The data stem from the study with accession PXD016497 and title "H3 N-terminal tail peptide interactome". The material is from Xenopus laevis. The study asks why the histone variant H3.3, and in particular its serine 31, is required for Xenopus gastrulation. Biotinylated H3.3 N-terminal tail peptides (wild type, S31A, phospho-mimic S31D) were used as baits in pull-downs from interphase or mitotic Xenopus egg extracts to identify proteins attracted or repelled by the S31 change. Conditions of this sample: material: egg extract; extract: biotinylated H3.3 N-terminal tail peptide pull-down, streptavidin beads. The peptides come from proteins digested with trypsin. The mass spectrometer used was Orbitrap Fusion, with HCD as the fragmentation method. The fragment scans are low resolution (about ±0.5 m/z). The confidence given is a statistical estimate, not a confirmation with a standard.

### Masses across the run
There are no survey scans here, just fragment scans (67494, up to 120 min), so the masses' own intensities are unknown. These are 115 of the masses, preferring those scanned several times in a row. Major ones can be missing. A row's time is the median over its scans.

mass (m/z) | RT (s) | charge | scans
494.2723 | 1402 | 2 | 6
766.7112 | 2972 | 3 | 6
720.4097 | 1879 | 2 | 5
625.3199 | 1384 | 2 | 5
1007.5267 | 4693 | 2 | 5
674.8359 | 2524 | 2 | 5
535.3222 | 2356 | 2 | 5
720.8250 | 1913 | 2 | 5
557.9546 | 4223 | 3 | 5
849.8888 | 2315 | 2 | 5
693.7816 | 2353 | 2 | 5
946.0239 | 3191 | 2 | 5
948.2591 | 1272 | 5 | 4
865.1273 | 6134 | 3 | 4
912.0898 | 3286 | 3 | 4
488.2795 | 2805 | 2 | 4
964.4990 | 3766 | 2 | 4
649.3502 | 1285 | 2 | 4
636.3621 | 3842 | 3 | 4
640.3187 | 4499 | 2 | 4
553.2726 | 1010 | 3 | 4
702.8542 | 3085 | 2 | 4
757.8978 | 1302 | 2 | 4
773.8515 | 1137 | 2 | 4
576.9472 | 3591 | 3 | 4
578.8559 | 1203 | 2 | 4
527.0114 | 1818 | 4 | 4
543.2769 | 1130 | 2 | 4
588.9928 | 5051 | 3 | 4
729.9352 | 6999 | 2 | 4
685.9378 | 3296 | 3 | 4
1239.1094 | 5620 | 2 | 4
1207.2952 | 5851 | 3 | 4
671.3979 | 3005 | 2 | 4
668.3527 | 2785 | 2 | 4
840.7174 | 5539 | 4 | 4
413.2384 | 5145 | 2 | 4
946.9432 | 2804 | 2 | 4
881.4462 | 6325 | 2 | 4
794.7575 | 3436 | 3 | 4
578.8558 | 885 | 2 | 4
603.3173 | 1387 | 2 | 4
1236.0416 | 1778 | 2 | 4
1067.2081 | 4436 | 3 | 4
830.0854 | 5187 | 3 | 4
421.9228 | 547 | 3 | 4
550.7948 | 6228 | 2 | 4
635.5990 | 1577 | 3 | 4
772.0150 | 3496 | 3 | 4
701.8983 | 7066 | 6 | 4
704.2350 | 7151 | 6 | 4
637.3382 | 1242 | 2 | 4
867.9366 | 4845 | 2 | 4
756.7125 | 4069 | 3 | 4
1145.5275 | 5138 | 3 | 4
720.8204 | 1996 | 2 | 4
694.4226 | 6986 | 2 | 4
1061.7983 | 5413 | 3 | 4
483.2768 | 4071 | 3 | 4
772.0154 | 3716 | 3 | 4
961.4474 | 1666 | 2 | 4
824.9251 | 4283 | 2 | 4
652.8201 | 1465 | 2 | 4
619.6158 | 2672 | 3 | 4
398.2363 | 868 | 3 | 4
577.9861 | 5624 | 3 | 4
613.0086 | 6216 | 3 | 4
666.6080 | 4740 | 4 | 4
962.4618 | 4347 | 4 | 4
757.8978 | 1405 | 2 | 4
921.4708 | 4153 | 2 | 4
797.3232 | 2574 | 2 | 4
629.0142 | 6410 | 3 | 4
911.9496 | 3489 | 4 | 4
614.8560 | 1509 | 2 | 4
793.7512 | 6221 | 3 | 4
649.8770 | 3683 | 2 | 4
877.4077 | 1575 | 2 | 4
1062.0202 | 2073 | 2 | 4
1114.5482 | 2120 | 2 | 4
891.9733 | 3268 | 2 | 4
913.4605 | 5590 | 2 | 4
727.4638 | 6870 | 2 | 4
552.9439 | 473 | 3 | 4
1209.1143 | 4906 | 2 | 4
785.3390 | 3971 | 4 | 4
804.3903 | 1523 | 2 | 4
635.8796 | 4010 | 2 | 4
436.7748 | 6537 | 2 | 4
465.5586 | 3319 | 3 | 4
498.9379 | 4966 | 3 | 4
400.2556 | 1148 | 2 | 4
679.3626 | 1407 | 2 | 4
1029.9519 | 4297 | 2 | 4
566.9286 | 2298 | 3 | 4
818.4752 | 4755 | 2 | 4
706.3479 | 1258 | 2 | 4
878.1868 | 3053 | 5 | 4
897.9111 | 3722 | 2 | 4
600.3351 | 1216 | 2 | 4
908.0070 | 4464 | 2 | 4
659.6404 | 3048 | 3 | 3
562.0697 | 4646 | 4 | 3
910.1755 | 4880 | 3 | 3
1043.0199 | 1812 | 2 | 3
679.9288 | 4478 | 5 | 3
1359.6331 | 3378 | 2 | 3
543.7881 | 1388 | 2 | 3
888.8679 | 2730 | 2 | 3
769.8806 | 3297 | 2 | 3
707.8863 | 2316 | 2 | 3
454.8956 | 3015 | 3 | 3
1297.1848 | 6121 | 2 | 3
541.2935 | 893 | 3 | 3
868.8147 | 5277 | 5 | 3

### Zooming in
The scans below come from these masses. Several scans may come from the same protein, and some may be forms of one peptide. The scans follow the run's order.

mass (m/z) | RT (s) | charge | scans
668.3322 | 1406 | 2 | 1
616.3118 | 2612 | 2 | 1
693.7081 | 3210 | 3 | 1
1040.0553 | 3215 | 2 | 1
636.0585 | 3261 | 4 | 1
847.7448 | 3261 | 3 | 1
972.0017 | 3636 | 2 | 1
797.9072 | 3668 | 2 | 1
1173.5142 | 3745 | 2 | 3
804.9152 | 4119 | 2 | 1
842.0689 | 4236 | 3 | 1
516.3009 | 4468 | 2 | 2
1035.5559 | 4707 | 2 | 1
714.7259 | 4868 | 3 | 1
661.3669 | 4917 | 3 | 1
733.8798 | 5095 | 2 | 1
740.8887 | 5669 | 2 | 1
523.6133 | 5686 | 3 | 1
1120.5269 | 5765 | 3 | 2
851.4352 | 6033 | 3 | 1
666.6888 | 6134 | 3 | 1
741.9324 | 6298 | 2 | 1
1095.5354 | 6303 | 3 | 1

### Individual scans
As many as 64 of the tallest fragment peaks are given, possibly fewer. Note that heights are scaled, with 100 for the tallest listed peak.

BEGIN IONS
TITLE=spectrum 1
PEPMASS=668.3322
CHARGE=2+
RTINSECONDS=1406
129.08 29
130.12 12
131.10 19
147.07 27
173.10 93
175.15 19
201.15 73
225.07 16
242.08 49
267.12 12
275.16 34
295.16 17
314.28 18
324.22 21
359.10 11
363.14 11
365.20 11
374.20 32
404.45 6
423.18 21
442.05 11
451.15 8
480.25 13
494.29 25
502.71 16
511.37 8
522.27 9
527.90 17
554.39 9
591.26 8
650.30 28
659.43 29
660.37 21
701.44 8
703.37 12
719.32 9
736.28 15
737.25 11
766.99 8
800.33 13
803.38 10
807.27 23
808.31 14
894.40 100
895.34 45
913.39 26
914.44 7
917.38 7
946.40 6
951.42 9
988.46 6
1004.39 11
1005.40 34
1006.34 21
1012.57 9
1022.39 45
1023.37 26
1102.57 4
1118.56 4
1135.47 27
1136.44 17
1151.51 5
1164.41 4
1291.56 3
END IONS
Ions assigned: y1+ +K = 147.07, y3+ +SM = 365.20, y4+ +D = 480.25, y6+ +QQ = 736.28, y7+ +A = 807.27, y7++ = 404.45, y8+ +S = 894.40, y9+ +Q = 1022.39, y10+ +I = 1135.47, b2+ +SI = 201.15, b3+ +I = 314.28, y1-H2O+ = 129.08, y5-NH3+ = 591.26, y9-H2O+ = 1004.39, y9-NH3+ = 1005.40, y10-NH3+ = 1118.56, a2+ = 173.10, prec-H2O++ = 659.43, y7+ isotope = 808.31, y8+ isotope = 895.34, y9-NH3+ isotope = 1006.34, y9+ isotope = 1023.37, y10+ isotope = 1136.44
Peptide candidates:
#1 SIIQSAQQDSMK (near certain)
From: EIF-2-alpha kinase activator GCN1-like (gcn1.S, A0A8J0UA78)

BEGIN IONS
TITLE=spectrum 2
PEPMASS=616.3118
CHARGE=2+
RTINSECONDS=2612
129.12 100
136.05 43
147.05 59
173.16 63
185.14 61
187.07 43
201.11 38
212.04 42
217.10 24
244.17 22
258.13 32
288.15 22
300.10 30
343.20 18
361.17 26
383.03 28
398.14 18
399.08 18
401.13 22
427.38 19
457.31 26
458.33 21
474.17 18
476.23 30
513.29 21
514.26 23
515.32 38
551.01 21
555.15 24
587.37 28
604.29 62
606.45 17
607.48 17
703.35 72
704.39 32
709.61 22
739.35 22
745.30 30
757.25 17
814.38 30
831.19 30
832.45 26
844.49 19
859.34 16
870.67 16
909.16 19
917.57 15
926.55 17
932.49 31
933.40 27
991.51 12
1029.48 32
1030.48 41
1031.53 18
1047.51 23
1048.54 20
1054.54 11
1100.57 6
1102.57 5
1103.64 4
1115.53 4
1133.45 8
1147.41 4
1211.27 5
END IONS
Ions assigned: y1+ +K = 147.05, y3+ +TL = 361.17, y4+ +D = 476.23, y5+ +Q = 604.29, y6+ +V = 703.35, y8+ +TQ = 932.49, y9+ +D = 1047.51, b2+ +(ac)-AA = 185.14, b3+ +D = 300.10, b4+ +T = 401.13, y1-H2O+ = 129.12, y9-NH3+ = 1030.48, y10-H2O+ = 1100.57, b4-H2O+ = 383.03, b7-NH3+ = 739.35, y3-H2O+ or y6-H2O++ = 343.20, y6+ isotope = 704.39, y9-NH3+ isotope = 1031.53, y9+ isotope = 1048.54
Peptide candidates:
#1 (ac)-AADTQVQDTLK (near certain)
From: EIF-2-alpha kinase activator GCN1-like (gcn1.S, A0A8J0UA78)

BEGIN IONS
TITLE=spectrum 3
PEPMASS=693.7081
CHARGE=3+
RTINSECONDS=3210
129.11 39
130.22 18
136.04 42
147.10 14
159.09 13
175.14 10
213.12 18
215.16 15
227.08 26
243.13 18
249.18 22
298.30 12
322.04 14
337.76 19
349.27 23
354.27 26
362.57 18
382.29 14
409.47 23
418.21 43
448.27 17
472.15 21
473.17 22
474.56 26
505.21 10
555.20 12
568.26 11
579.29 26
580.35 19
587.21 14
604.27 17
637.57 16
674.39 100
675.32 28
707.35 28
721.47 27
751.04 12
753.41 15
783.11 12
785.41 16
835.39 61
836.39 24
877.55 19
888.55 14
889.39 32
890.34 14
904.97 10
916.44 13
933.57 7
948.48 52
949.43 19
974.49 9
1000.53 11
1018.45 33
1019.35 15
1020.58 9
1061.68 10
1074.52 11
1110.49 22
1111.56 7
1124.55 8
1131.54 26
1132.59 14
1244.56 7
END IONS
Ions assigned: y1+ +K = 147.10, y3+ +TT = 349.27, y3++ = 175.14, y4+ +V = 448.27, y6+ +PE = 674.39, y6++ = 337.76, y8+ +SQ = 889.39, y9+ +E = 1018.45, y10+ +L = 1131.54, y11+ +L = 1244.56, y13++ +QQ = 751.04, b3+ +ALH = 322.04, b6+ +SAV = 579.29, b7+ +Q = 707.35, b7++ = 354.27, b8+ +Q = 835.39, b8++ = 418.21, b10+ +LL = 1061.68, b17++ = 916.44, y1-H2O+ = 129.11, y7-NH3+ = 785.41, b9+ or y17++ = 948.48, y6+ isotope = 675.32, b8+ isotope = 836.39, y8+ isotope = 890.34, y9+ isotope = 1019.35, y10+ isotope = 1132.59
Peptide candidates:
#1 ALHSAVQQLLESQPEVTTK (near certain)
From: a variant or close relative of EIF-2-alpha kinase activator GCN1-like (gcn1.S, A0A8J0UA78)

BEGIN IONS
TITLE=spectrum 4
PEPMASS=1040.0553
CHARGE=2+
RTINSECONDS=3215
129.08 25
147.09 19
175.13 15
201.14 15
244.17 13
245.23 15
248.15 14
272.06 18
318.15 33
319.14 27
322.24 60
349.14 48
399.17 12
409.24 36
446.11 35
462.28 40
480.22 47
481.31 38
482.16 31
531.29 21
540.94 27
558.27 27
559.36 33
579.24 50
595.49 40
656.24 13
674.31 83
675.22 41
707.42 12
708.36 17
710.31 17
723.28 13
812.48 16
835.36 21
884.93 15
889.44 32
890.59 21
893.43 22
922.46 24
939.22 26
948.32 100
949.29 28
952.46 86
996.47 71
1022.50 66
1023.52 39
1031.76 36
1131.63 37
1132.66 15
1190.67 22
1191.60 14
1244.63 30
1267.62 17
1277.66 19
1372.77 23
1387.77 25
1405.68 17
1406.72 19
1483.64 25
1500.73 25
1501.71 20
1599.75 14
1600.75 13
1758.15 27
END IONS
The same neutral mass as scan 3, in a different charge state and at about the same time. Shared peaks include scan 3's b7+, b8+, y1+, y3+, y6+, y8+, y10+ and y11+.
Ions assigned: y1+ +K = 147.09, y2+ +T = 248.15, y3+ +T = 349.14, y6+ +PEV = 674.31, y8+ +SQ = 889.44, y10+ +LE = 1131.63, y11+ +L = 1244.63, y12+ +Q = 1372.77, y13+ +Q = 1500.73, y14+ +V = 1599.75, b3+ +ALH = 322.24, b4+ +S = 409.24, b5+ +A = 480.22, b6+ +V = 579.24, b7+ +Q = 707.42, b8+ +Q = 835.36, b10++ +LL = 531.29, b11+ +E = 1190.67, b12+ +S = 1277.66, b13+ +Q = 1405.68, y1-H2O+ = 129.08, y6-H2O+ = 656.24, y13-NH3+ = 1483.64, b5-H2O+ = 462.28, b13-H2O+ = 1387.77, y17++ or b9+ = 948.32, y6+ isotope = 675.22, y8+ isotope = 890.59, y10+ isotope = 1132.66, b11+ isotope = 1191.60, y13+ isotope = 1501.71, y14+ isotope = 1600.75
Peptide candidates:
#1 ALHSAVQQLLESQPEVTTK (near certain)
From: a variant or close relative of EIF-2-alpha kinase activator GCN1-like (gcn1.S, A0A8J0UA78)

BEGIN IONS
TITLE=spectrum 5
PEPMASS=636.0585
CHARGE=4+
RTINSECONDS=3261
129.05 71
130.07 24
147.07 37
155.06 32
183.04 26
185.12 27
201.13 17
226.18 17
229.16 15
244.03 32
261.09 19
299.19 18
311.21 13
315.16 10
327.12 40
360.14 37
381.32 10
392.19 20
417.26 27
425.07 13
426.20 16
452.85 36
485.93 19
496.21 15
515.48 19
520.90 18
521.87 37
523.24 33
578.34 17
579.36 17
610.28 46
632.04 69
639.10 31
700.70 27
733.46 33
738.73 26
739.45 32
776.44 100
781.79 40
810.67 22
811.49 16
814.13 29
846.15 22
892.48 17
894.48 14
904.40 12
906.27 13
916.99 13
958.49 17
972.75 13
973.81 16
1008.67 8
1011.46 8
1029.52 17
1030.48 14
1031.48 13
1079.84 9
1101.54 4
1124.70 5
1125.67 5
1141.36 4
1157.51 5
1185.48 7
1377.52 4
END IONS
Ions assigned: y1+ +K = 147.07, y2+ +N = 261.09, y3+ +M = 392.19, y8+ = 892.48, y9+ +H = 1029.52, y9++ = 515.48, y10+ +Q = 1157.51, y14++ = 810.67, y15++ +A = 846.15, y17+++ +SH = 639.10, y19+++ +AL = 700.70, y20+++ +D = 738.73, y22+++ +GA = 781.79, b22++ = 1141.36, y9-H2O+ = 1011.46, b2-NH3+ = 183.04, b4-NH3+ = 311.21, b5-H2O+ = 425.07, b6-H2O+ = 496.21, b10-H2O+ = 904.40, a3+ = 229.16, a10+ = 894.48, y1-H2O+ or b3++ = 129.05, b5-NH3+ or b9++ = 426.20, y16+++ or b7-NH3+ = 610.28
Peptide candidates:
#1 QAGADALSHAVAEYQHQATTVMNK (near certain)
From: EIF-2-alpha kinase activator GCN1-like (gcn1.S, A0A8J0UA78)

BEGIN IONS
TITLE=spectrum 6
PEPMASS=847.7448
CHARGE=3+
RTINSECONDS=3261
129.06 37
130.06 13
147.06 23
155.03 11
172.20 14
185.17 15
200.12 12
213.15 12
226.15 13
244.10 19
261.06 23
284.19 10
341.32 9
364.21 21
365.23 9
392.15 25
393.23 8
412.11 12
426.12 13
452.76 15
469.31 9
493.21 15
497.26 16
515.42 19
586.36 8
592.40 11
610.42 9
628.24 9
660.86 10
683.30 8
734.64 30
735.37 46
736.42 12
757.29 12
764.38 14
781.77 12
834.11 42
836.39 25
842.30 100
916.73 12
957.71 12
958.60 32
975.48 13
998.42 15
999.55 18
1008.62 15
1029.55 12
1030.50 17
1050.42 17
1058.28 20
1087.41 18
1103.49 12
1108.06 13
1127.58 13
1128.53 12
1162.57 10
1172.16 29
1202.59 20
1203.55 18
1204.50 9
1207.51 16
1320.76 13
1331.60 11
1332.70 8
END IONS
The same neutral mass as scan 5, at another charge and at about the same time. Recurring here: scan 5's y1+, y2+, y3+, y9+ and y9++.
Ions assigned: y1+ +K = 147.06, y2+ +N = 261.06, y3+ +M = 392.15, y5+ +TV = 592.40, y7+ +AT = 764.38, y9+ +HQ = 1029.55, y9++ = 515.42, y11+ +YQ = 1320.76, y11++ = 660.86, y19++ = 1050.42, y23++ = 1207.51, b2+ +QA = 200.12, b15++ = 757.29, b19++ = 975.48, y2-NH3+ = 244.10, b6-NH3+ = 497.26, y1-H2O+ or b3++ = 129.06, b5-NH3+ or b9++ = 426.12, y3+ isotope = 393.23
Peptide candidates:
#1 QAGADALSHAVAEYQHQATTVMNK (near certain)
From: EIF-2-alpha kinase activator GCN1-like (gcn1.S, A0A8J0UA78)

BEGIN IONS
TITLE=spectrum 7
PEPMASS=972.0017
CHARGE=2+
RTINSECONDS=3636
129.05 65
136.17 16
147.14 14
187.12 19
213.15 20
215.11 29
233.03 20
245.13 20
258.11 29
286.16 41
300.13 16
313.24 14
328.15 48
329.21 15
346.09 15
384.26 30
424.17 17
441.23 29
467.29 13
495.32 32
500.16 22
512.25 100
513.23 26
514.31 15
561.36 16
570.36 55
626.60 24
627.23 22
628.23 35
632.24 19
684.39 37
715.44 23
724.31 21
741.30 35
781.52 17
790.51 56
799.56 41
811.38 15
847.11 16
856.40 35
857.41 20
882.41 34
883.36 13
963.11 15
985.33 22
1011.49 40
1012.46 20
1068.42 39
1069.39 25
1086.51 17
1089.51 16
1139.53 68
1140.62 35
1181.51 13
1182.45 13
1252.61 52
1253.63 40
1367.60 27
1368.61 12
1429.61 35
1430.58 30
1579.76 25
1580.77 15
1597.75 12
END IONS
Ions assigned: y2+ +LT = 233.03, y3+ +I = 346.09, b3+ +KIA = 313.24, b4+ +A = 384.26, b5+ +Q = 512.25, b7+ +PD = 724.31, b8+ +S = 811.38, b9+ +A = 882.41, b10+ +E = 1011.49, b11+ +Q = 1139.53, b11++ = 570.36, b12+ +I = 1252.61, b13+ +D = 1367.60, b13++ = 684.39, b15+ +ET = 1597.75, b15++ = 799.56, b16++ +I = 856.40, y2-H2O+ = 215.11, y3-H2O+ = 328.15, b5-NH3+ = 495.32, b15-H2O+ = 1579.76, prec-H2O++ = 963.11, b5+ isotope = 513.23, b9+ isotope = 883.36, b10+ isotope = 1012.46, b11+ isotope = 1140.62, b12+ isotope = 1253.63, b13+ isotope = 1368.61, b15-H2O+ isotope = 1580.77
Peptide candidates:
#1 KIAAQPDSAEQIDETILT (near certain)
From: a variant or close relative of EIF-2-alpha kinase activator GCN1-like (gcn1.S, A0A8J0UA78)

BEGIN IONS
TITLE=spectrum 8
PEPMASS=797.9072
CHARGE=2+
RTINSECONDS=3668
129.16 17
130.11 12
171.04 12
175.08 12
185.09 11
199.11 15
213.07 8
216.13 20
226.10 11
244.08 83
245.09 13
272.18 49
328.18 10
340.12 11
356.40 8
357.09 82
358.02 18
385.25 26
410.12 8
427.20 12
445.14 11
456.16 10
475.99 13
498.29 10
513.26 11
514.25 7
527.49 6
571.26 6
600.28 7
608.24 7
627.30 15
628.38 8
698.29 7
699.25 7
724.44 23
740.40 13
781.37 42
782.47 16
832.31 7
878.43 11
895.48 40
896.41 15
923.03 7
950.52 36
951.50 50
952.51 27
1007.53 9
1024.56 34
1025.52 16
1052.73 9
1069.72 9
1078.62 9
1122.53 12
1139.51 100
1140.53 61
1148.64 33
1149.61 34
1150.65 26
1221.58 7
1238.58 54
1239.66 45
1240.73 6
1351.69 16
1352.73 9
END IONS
Ions assigned: y1+ +R = 175.08, y2+ +P = 272.18, y3+ +L = 385.25, y4+ +L = 498.29, y5+ +E = 627.30, y6+ +P = 724.44, y7+ +G = 781.37, y8+ +N = 895.48, y9+ +E = 1024.56, y9++ = 513.26, y10+ +D = 1139.51, y11+ +V = 1238.58, y12+ +L = 1351.69, b2+ +NE = 244.08, b3+ +L = 357.09, b4+ +V = 456.16, b5+ +D = 571.26, y8-NH3+ = 878.43, y9-NH3+ = 1007.53, y10-NH3+ = 1122.53, y11-NH3+ = 1221.58, b2-H2O+ = 226.10, b3-NH3+ = 340.12, a2+ = 216.13, b3+ isotope = 358.02, y7+ isotope = 782.47, y8+ isotope = 896.41, y9+ isotope = 1025.52, y10+ isotope = 1140.53, y11+ isotope = 1239.66, y12+ isotope = 1352.73
Peptide candidates:
#1 NELVDENGPELLPR (near certain)
From: a variant or close relative of EIF-2-alpha kinase activator GCN1-like (gcn1.S, A0A8J0UA78)

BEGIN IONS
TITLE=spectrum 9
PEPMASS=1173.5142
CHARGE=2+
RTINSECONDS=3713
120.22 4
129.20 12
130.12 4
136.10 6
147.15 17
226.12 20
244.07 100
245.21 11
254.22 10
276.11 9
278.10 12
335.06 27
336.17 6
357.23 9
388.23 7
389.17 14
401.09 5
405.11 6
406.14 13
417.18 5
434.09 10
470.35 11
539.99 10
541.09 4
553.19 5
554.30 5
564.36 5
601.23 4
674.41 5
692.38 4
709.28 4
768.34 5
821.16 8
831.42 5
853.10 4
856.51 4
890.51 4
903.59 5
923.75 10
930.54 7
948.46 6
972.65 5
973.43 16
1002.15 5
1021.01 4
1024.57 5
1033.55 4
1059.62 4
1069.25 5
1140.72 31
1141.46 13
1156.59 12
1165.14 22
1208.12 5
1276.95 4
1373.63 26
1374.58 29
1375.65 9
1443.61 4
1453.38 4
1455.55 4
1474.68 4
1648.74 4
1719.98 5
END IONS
Ions assigned: -
Peptide candidates: unknown

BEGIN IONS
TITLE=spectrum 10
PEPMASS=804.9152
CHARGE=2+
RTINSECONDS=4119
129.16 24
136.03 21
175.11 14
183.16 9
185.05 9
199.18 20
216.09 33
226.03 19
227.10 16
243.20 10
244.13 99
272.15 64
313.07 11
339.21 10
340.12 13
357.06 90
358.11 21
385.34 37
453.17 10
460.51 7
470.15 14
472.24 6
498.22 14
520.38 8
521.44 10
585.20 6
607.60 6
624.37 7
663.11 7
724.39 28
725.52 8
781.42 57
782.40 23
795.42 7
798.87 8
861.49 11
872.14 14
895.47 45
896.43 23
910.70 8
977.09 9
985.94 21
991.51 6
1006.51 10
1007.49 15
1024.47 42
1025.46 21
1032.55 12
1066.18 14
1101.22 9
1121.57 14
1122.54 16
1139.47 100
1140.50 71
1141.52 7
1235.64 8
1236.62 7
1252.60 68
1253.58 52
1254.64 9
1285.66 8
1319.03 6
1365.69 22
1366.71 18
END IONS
Ions assigned: y1+ +R = 175.11, y2+ +P = 272.15, y3+ +L = 385.34, y4+ +L = 498.22, y6+ +PE = 724.39, y7+ +G = 781.42, y8+ +N = 895.47, y9+ +E = 1024.47, y10+ +D = 1139.47, y11+ +L = 1252.60, y12+ +L = 1365.69, b2+ +NE = 244.13, b3+ +L = 357.06, b4+ +L = 470.15, b5+ +D = 585.20, y9-H2O+ = 1006.51, y9-NH3+ = 1007.49, y10-H2O+ = 1121.57, y10-NH3+ = 1122.54, y11-NH3+ = 1235.64, b2-H2O+ = 226.03, b3-H2O+ = 339.21, b3-NH3+ = 340.12, b4-NH3+ = 453.17, a2+ = 216.09, b3+ isotope = 358.11, y6+ isotope = 725.52, y7+ isotope = 782.40, y8+ isotope = 896.43, y9+ isotope = 1025.46, y10+ isotope = 1140.50, y11-NH3+ isotope = 1236.62, y11+ isotope = 1253.58, y12+ isotope = 1366.71
Peptide candidates:
#1 NELLDENGPELLPR (near certain)
From: EIF-2-alpha kinase activator GCN1-like (gcn1.S, A0A8J0UA78)

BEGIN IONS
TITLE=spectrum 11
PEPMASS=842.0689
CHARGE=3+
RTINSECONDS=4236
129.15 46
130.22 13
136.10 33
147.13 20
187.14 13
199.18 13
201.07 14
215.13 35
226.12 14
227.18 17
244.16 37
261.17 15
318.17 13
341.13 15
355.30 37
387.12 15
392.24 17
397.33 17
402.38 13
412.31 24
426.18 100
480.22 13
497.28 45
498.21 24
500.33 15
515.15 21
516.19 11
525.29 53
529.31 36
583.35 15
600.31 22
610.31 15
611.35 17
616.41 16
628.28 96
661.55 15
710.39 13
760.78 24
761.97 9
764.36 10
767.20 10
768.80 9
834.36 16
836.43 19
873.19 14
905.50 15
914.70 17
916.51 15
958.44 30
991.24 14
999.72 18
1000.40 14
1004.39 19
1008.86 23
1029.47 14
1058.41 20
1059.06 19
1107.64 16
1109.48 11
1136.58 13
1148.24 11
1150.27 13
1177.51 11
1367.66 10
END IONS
Compared with scan 5, this peptide measures about 17.02 Da lighter. Shared peaks include that scan's y1+, y2+, y3+ and y9+.
Ions assigned: y1+ +K = 147.13, y2+ +N = 261.17, y3+ +M = 392.24, y7+ = 764.36, y9+ +HQ = 1029.47, y13++ = 760.78, y16++ +HAV = 914.70, y20++ = 1107.64, b5+ = 426.18, b6+ +A = 497.28, b7+ +L = 610.31, b9+ +SH = 834.36, b11+ +AV = 1004.39, b14+ +AEY = 1367.66, b18++ = 916.51, y1-H2O+ = 129.15, y2-NH3+ = 244.16, b6-NH3+ = 480.22, b12-H2O++ = 529.31, b10+ or y16-H2O++ = 905.50, prec-H2O+++ = 836.43, Imm-Y = 136.10
Peptide candidates:
#1 (pyro)-QAGADALSHAVAEYQHQATTVMNK (near certain)
From: EIF-2-alpha kinase activator GCN1-like (gcn1.S, A0A8J0UA78)

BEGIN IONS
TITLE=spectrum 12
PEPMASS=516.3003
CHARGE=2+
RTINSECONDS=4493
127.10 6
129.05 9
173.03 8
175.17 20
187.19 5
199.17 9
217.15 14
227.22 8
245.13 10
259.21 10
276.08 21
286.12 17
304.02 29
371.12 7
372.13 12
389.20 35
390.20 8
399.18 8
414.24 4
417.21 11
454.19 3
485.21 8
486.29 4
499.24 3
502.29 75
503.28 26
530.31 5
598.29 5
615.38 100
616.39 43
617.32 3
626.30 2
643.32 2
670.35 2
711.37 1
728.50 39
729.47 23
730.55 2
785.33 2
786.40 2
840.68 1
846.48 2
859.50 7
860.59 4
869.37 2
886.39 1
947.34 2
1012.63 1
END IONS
Ions assigned: y1+ +R = 175.17, y3+ +LT = 389.20, y4+ +L = 502.29, y5+ +L = 615.38, y6+ +L = 728.50, y7+ +M = 859.50, b2+ +GD = 173.03, b3+ +M = 304.02, b4+ +L = 417.21, b5+ +L = 530.31, b6+ +L = 643.32, y3-H2O+ = 371.12, y3-NH3+ = 372.13, y4-NH3+ = 485.21, y5-NH3+ = 598.29, b3-H2O+ = 286.12, b4-H2O+ = 399.18, a3+ or y2+ = 276.08, y3+ isotope = 390.20, y4+ isotope = 503.28, y5+ isotope = 616.39, y6+ isotope = 729.47, y7+ isotope = 860.59
Peptide candidates:
#1 GDMLLLLTR (near certain)
From: EIF-2-alpha kinase activator GCN1-like (gcn1.S, A0A8J0UA78)

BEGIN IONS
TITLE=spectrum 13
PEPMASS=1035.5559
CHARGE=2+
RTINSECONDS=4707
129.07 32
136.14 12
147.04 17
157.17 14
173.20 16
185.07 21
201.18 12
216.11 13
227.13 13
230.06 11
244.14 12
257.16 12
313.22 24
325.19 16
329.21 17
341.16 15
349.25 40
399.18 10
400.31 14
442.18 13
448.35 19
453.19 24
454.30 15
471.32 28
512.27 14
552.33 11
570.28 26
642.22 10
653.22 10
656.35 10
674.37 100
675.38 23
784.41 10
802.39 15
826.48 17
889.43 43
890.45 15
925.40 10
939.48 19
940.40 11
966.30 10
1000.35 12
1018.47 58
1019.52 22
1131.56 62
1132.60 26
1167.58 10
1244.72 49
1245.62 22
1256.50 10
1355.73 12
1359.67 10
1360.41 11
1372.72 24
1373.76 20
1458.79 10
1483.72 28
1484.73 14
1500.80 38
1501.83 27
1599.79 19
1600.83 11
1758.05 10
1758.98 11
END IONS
Ions assigned: y1+ +K = 147.04, y3+ +TT = 349.25, y4+ +V = 448.35, y6+ +PE = 674.37, y7+ +Q = 802.39, y8+ +S = 889.43, y9+ +E = 1018.47, y10+ +L = 1131.56, y11+ +L = 1244.72, y12+ +Q = 1372.72, y13+ +Q = 1500.80, y14+ +V = 1599.79, y16+ +SA = 1758.05, b2+ +AL = 185.07, b3+ +Q = 313.22, b4+ +S = 400.31, b5+ +A = 471.32, b6+ +V = 570.28, b8+ +QQ = 826.48, b9+ +L = 939.48, y1-H2O+ = 129.07, y2-H2O+ = 230.06, y6-H2O+ = 656.35, y7-H2O+ = 784.41, y12-NH3+ = 1355.73, y13-NH3+ = 1483.72, b5-H2O+ = 453.19, b6-H2O+ = 552.33, a2+ = 157.17, y6+ isotope = 675.38, y8+ isotope = 890.45, b9+ isotope = 940.40, y9+ isotope = 1019.52, y10+ isotope = 1132.60, y11+ isotope = 1245.62, y12+ isotope = 1373.76, y13-NH3+ isotope = 1484.73, y13+ isotope = 1501.83, y14+ isotope = 1600.83, y16+ isotope = 1758.98
Peptide candidates:
#1 ALQSAVQQLLESQPEVTTK (near certain)
From: EIF-2-alpha kinase activator GCN1-like (gcn1.S, A0A8J0UA78)

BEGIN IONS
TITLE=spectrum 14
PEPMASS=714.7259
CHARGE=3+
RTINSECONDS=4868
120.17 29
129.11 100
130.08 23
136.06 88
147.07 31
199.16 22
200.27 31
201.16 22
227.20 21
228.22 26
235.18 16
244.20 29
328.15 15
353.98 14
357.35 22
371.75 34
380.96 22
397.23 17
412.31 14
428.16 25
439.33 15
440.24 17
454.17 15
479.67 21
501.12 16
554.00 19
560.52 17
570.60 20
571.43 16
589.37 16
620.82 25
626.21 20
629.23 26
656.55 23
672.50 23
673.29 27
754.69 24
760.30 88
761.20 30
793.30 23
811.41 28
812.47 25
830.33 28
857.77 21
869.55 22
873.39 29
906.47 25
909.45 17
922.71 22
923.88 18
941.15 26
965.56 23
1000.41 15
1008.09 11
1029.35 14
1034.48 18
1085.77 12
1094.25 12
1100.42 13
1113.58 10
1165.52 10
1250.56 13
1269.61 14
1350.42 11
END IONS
Ions assigned: -
Peptide candidates: unassigned

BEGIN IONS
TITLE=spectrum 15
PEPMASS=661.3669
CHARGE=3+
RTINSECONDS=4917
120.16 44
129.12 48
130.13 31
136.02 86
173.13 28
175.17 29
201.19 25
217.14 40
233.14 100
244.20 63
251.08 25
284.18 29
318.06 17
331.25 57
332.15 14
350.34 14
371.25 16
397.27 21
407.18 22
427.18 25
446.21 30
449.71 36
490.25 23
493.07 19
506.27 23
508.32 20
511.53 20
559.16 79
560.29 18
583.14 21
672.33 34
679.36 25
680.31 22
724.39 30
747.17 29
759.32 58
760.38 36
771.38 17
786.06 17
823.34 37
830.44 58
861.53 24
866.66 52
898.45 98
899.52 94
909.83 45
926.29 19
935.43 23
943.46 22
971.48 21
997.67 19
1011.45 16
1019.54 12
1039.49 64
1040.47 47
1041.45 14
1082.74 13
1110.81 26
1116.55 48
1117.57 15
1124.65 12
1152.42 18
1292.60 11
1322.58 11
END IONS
Ions assigned: y2+ +HK = 284.18, y3+ +L = 397.27, y8+ = 866.66, y9+ +M = 997.67, y10+ +L = 1110.81, y12+++ +LL = 446.21, y17++ = 935.43, b7+ = 759.32, b10+ +LLM = 1116.55, y1-H2O+ = 129.12, y9-H2O++ = 490.25, b9++ or y5-H2O+ = 493.07, b5+ or b10++ = 559.16, b7+ isotope = 760.38, b10+ isotope = 1117.57
Peptide candidates:
#1 LVDCQSLLLMEILGGLHK (likely)
From: a variant or close relative of EIF-2-alpha kinase activator GCN1-like (gcn1.S, A0A8J0UA78), if the peptide is right

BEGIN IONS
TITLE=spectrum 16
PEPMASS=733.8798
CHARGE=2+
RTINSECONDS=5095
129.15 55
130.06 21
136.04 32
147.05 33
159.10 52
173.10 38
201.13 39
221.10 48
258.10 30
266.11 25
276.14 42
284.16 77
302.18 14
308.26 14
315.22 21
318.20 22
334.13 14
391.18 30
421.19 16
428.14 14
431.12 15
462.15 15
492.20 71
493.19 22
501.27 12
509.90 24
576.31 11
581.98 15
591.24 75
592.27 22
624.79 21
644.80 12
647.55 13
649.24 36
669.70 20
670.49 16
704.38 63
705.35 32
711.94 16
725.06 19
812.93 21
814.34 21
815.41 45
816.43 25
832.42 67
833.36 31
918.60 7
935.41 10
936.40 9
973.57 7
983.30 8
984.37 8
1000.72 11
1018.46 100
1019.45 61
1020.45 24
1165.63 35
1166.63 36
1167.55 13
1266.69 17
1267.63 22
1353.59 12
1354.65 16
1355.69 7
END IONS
Ions assigned: y1+ +K = 147.05, y2+ +E = 276.14, y3+ +D = 391.18, y4+ +T = 492.20, y5+ +V = 591.24, y6+ +L = 704.38, y7+ +Q = 832.42, y8+ +W = 1018.46, y8++ = 509.90, y9+ +F = 1165.63, y10+ +T = 1266.69, y11+ +S = 1353.59, b2+ +LS = 201.13, b3+ +T = 302.18, y1-H2O+ = 129.15, y2-H2O+ = 258.10, y7-H2O+ = 814.34, y7-NH3+ = 815.41, y10-H2O++ = 624.79, b3-H2O+ = 284.16, b4-H2O+ = 431.12, a2+ = 173.10, a4+ = 421.19, prec-H2O++ = 725.06, Imm-W = 159.10, y4+ isotope = 493.19, y5+ isotope = 592.27, y6+ isotope = 705.35, y7-NH3+ isotope = 816.43, y7+ isotope = 833.36, y8+ isotope = 1019.45
Peptide candidates:
#1 LSTFWQLVTDEK (near certain)
From: EIF-2-alpha kinase activator GCN1-like (gcn1.S, A0A8J0UA78)

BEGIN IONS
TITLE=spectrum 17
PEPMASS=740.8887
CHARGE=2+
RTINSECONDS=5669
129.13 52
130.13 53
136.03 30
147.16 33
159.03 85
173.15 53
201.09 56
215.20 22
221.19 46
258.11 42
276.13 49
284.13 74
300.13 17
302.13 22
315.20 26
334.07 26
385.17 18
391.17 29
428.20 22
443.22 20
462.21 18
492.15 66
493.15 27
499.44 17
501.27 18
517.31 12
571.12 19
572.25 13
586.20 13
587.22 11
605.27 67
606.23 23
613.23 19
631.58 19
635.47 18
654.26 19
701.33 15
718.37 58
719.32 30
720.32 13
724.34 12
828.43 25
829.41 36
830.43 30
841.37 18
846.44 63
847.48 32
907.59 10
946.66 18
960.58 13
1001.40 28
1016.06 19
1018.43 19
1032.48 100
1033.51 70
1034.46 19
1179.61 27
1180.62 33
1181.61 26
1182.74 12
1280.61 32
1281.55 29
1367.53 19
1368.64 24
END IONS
Ions assigned: y1+ +K = 147.16, y2+ +E = 276.13, y3+ +D = 391.17, y4+ +T = 492.15, y5+ +L = 605.27, y6+ +L = 718.37, y7+ +Q = 846.44, y8+ +W = 1032.48, y9+ +F = 1179.61, y10+ +T = 1280.61, y11+ +S = 1367.53, b2+ +LS = 201.09, b3+ +T = 302.13, y1-H2O+ = 129.13, y2-H2O+ = 258.11, y6-NH3+ = 701.33, y7-H2O+ = 828.43, b3-H2O+ = 284.13, a2+ = 173.15, Imm-W = 159.03, y4+ isotope = 493.15, y5+ isotope = 606.23, y6+ isotope = 719.32, y7+ isotope = 847.48, y8+ isotope = 1033.51, y10+ isotope = 1281.55
Peptide candidates:
#1 LSTFWQLLTDEK (near certain)
From: a variant or close relative of EIF-2-alpha kinase activator GCN1-like (gcn1.S, A0A8J0UA78)

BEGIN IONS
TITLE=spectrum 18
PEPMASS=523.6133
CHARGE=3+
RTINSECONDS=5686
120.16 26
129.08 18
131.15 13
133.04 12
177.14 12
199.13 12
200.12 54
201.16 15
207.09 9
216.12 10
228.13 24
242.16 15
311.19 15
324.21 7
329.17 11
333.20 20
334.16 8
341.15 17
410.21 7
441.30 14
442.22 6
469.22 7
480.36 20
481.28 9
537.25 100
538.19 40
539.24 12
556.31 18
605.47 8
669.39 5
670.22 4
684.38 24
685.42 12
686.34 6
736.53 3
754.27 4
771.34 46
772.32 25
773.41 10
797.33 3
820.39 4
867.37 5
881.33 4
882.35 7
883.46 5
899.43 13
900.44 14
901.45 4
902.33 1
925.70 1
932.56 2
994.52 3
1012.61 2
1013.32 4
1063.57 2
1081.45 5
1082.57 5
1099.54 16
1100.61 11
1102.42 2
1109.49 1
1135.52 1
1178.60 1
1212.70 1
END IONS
Ions assigned: y3+ +GTR = 333.20, y4+ +F = 480.36, y5+ +G = 537.25, y6+ +F = 684.38, y7+ +S = 771.34, y8+ +Q = 899.43, y10+ +SL = 1099.54, b2+ +NL = 228.13, b3+ +L = 341.15, b4+ +Q = 469.22, b5+ +S = 556.31, b6+ +L = 669.39, b7+ +Q = 797.33, y7-NH3+ = 754.27, y8-H2O+ = 881.33, y8-NH3+ = 882.35, y9-H2O+ = 994.52, y10-H2O+ = 1081.45, y10-NH3+ = 1082.57, y11-H2O++ = 605.47, b3-NH3+ = 324.21, b8-NH3+ = 867.37, a2+ = 200.12, a4+ or y8-H2O++ = 441.30, Imm-F = 120.16, y5+ isotope = 538.19, y6+ isotope = 685.42, y7+ isotope = 772.32, y10+ isotope = 1100.61
Peptide candidates:
#1 NLLQSLQSFGFGTR as its M+1 isotope (near certain)
From: EIF-2-alpha kinase activator GCN1-like (gcn1.S, A0A8J0UA78)

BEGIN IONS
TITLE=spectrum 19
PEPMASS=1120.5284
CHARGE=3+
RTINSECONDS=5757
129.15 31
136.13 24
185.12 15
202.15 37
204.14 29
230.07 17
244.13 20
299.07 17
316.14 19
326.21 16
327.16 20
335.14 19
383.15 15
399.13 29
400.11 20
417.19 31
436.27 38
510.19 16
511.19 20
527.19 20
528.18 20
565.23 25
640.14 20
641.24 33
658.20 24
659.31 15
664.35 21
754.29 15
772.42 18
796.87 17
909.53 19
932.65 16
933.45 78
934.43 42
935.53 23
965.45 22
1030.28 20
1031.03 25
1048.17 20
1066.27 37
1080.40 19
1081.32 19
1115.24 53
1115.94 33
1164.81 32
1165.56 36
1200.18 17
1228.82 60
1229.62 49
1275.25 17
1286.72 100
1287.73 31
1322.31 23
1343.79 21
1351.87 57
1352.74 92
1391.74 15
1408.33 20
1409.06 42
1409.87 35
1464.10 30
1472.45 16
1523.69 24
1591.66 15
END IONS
Ions assigned: y2+ +GK = 204.14, y3+ +M = 335.14, y4+ +T = 436.27, y5+ +E = 565.23, y6+ +V = 664.35, y9+ +PTA = 933.45, y17++ = 909.53, y19++ +LQ = 1030.28, y21++ +VA = 1115.24, y22++ +V = 1164.81, y23++ +A = 1200.18, y24++ +G = 1228.82, y26++ +MD = 1351.87, y27++ +L = 1408.33, y28++ +Q = 1472.45, b2+ +SN = 202.15, b3+ +N = 316.14, b4+ +T = 417.19, b6+ +QL = 658.20, y1-H2O+ = 129.15, b2-NH3+ = 185.12, b3-NH3+ = 299.07, b4-H2O+ = 399.13, b5-H2O+ = 527.19, y9+ isotope = 934.43
Peptide candidates:
#1 SNNTQLMDGAVVALQNLSHQCSDPTAVETMGK (near certain)
From: EIF-2-alpha kinase activator GCN1-like (gcn1.S, A0A8J0UA78)

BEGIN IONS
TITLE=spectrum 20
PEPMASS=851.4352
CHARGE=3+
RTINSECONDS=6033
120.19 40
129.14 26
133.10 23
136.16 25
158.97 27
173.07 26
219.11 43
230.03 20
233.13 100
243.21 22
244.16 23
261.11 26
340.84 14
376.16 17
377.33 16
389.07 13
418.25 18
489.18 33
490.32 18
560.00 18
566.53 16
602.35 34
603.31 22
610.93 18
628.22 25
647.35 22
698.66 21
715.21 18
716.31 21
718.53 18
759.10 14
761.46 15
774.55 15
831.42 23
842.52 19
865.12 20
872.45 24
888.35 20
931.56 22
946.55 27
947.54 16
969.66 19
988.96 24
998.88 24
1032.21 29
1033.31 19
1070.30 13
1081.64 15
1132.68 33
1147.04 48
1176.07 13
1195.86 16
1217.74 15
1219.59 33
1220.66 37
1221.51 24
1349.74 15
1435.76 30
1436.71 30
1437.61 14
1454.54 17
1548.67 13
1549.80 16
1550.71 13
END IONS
Ions assigned: y3+ +TKK = 376.16, y4+ +I = 489.18, y6+ +SA = 647.35, y8+ +AL = 831.42, y9+ +D = 946.55, y10+ +W = 1132.68, y11+ +S = 1219.59, y13+ +SE = 1435.76, y13++ = 718.53, y14+ +L = 1548.67, y17++ +DVV = 931.56, y18++ +N = 988.96, y19++ +S = 1032.21, y21++ +ND = 1147.04, b2+ +LF = 261.11, y16-H2O++ = 865.12, b2-H2O+ = 243.21, a2+ = 233.13, Imm-F = 120.19, Imm-W = 158.97, y9+ isotope = 947.54, y13+ isotope = 1436.71, y14+ isotope = 1549.80
Peptide candidates:
#1 LFNDSNDVVLSESWDALSAITKK (near certain)
From: a variant or close relative of EIF-2-alpha kinase activator GCN1-like (gcn1.S, A0A8J0UA78)

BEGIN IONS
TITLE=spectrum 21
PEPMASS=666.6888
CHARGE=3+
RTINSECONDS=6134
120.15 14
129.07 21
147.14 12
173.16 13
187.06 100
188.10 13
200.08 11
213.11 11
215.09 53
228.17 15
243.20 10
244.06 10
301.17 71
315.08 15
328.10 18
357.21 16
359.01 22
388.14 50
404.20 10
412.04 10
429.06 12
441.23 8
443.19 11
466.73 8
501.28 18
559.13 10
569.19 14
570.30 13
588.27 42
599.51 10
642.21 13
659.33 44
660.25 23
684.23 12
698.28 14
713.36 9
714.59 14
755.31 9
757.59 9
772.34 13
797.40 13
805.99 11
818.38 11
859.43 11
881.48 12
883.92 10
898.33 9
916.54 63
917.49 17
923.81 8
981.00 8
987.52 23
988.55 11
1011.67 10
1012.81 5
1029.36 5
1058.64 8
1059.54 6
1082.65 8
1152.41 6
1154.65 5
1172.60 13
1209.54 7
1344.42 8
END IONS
Ions assigned: y1+ +K = 147.14, y3+ +PG = 301.17, y4+ +S = 388.14, y5+ +L = 501.28, y6+ +S = 588.27, y7+ +A = 659.33, y8+ +L = 772.34, y9+ +S = 859.43, y10+ +G = 916.54, y11+ +A = 987.52, y12+ +A = 1058.64, y13+ +N = 1172.60, y16++ +AAL = 714.59, b2+ +DV = 215.09, b3+ +L = 328.10, b4+ +D = 443.19, b6+ +QA = 642.21, b7+ +A = 713.36, b11+ = 1082.65, b17++ = 805.99, y1-H2O+ = 129.07, y13-H2O+ = 1154.65, b13-NH3+ = 1209.54, a2+ = 187.06, y7+ isotope = 660.25, y10+ isotope = 917.49, y11+ isotope = 988.55, y12+ isotope = 1059.54
Peptide candidates:
#1 DVLDQAALNAAGSLASLSPGK (near certain)
From: EIF-2-alpha kinase activator GCN1-like (gcn1.S, A0A8J0UA78)

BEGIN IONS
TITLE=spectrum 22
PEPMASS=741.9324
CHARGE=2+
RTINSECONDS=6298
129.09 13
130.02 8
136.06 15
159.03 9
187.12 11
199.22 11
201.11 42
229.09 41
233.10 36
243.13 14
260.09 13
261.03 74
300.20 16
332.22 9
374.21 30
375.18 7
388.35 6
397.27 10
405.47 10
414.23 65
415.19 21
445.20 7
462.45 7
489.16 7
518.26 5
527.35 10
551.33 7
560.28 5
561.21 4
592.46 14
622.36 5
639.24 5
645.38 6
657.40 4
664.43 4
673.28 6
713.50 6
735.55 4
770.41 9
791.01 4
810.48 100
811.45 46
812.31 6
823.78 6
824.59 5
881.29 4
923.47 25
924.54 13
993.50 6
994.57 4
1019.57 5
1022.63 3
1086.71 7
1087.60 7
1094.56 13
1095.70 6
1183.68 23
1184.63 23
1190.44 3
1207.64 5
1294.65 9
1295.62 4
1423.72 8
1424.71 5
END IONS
Ions assigned: y2+ +LK = 260.09, y4+ +PG = 414.23, y5+ +I = 527.35, y7+ +SV = 713.50, y8+ +P = 810.48, y9+ +L = 923.47, y9++ = 462.45, y10+ +Y = 1086.71, y11+ +P = 1183.68, y11++ = 592.46, b2+ +DL = 229.09, b5+ +APY = 560.28, b6+ +L = 673.28, b7+ +P = 770.41, y1-H2O+ = 129.09, y2-NH3+ = 243.13, a2+ = 201.11, a6+ = 645.38, b3+ or y3-NH3+ = 300.20, b4+ or y4-NH3+ = 397.27, Imm-Y = 136.06, y4+ isotope = 415.19, y8+ isotope = 811.45, y9+ isotope = 924.54, y10+ isotope = 1087.60
Peptide candidates:
#1 DLAPYLPSVIPGLK (near certain)
From: a variant or close relative of EIF-2-alpha kinase activator GCN1-like (gcn1.S, A0A8J0UA78)

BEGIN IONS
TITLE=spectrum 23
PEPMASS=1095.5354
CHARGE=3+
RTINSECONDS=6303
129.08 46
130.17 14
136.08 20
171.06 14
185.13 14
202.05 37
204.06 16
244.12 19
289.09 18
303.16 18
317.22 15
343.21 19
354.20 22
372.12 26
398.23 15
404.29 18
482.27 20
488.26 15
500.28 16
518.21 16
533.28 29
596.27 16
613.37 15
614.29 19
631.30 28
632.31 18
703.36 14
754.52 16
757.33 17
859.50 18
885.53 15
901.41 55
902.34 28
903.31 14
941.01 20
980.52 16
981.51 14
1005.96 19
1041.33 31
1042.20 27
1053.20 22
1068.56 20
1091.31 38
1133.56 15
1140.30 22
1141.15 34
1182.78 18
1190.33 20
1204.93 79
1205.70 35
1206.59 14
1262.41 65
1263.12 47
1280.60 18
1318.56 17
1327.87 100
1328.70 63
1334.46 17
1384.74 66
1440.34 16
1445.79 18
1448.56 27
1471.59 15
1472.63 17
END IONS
Ions assigned: y2+ +GK = 204.06, y3+ +V = 303.16, y4+ +T = 404.29, y5+ +E = 533.28, y7+ +AV = 703.36, y9+ +PT = 901.41, y13+ = 1334.46, y14+ +H = 1471.59, y19++ = 1005.96, y20++ +A = 1041.33, y21++ +V = 1091.31, y24++ +GAV = 1204.93, y25++ +D = 1262.41, y26++ +M = 1327.87, y28++ +QL = 1448.56, b2+ +SN = 202.05, b3+ +S = 289.09, b5+ +TQ = 518.21, b6+ +L = 631.30, y1-H2O+ = 129.08, b2-NH3+ = 185.13, b4-H2O+ = 372.12, b5-H2O+ = 500.28, b6-H2O+ = 613.37, b6-NH3+ or y6-H2O+ = 614.29, y17++ or y26+++ = 885.53, y9+ isotope = 902.34
Peptide candidates:
#1 SNSTQLMDGAVVALQNLAHQCSDPTAVETVGK (near certain)
From: a variant or close relative of EIF-2-alpha kinase activator GCN1-like (gcn1.S, A0A8J0UA78)

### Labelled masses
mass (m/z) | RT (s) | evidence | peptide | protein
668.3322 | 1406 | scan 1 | SIIQSAQQDSMK | gcn1.S
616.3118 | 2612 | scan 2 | (ac)-AADTQVQDTLK | gcn1.S
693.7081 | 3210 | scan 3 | ALHSAVQQLLESQPEVTTK | a variant or close relative of gcn1.S
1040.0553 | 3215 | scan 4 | ALHSAVQQLLESQPEVTTK | a variant or close relative of gcn1.S
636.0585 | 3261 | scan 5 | QAGADALSHAVAEYQHQATTVMNK | gcn1.S
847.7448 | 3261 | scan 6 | QAGADALSHAVAEYQHQATTVMNK | gcn1.S
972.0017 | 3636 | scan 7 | KIAAQPDSAEQIDETILT | a variant or close relative of gcn1.S
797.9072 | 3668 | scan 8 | NELVDENGPELLPR | a variant or close relative of gcn1.S
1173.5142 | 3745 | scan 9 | not assigned | -
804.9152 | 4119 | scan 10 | NELLDENGPELLPR | gcn1.S
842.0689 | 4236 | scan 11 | (pyro)-QAGADALSHAVAEYQHQATTVMNK | gcn1.S
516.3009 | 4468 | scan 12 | GDMLLLLTR | gcn1.S
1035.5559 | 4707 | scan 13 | ALQSAVQQLLESQPEVTTK | gcn1.S
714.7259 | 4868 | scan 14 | not assigned | -
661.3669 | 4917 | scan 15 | LVDCQSLLLMEILGGLHK (uncertain) | a variant or close relative of gcn1.S, if the peptide is right
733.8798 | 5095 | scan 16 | LSTFWQLVTDEK | gcn1.S
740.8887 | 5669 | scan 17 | LSTFWQLLTDEK | a variant or close relative of gcn1.S
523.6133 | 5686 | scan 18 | NLLQSLQSFGFGTR as its M+1 isotope | gcn1.S
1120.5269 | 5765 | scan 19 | SNNTQLMDGAVVALQNLSHQCSDPTAVETMGK | gcn1.S
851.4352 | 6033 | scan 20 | LFNDSNDVVLSESWDALSAITKK | a variant or close relative of gcn1.S
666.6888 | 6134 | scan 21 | DVLDQAALNAAGSLASLSPGK | gcn1.S
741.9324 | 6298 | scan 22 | DLAPYLPSVIPGLK | a variant or close relative of gcn1.S
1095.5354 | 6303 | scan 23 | SNSTQLMDGAVVALQNLAHQCSDPTAVETVGK | a variant or close relative of gcn1.S

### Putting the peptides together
- Scans 1, 2, 3, 4, 5, 6, 7, 8, 10, 11, 12, 13, 16, 17, 18, 19, 20, 21, 22 and 23: 17 peptides of EIF-2-alpha kinase activator GCN1-like (gcn1.S, A0A8J0UA78) or of its close relatives. Scan 15 may belong here too.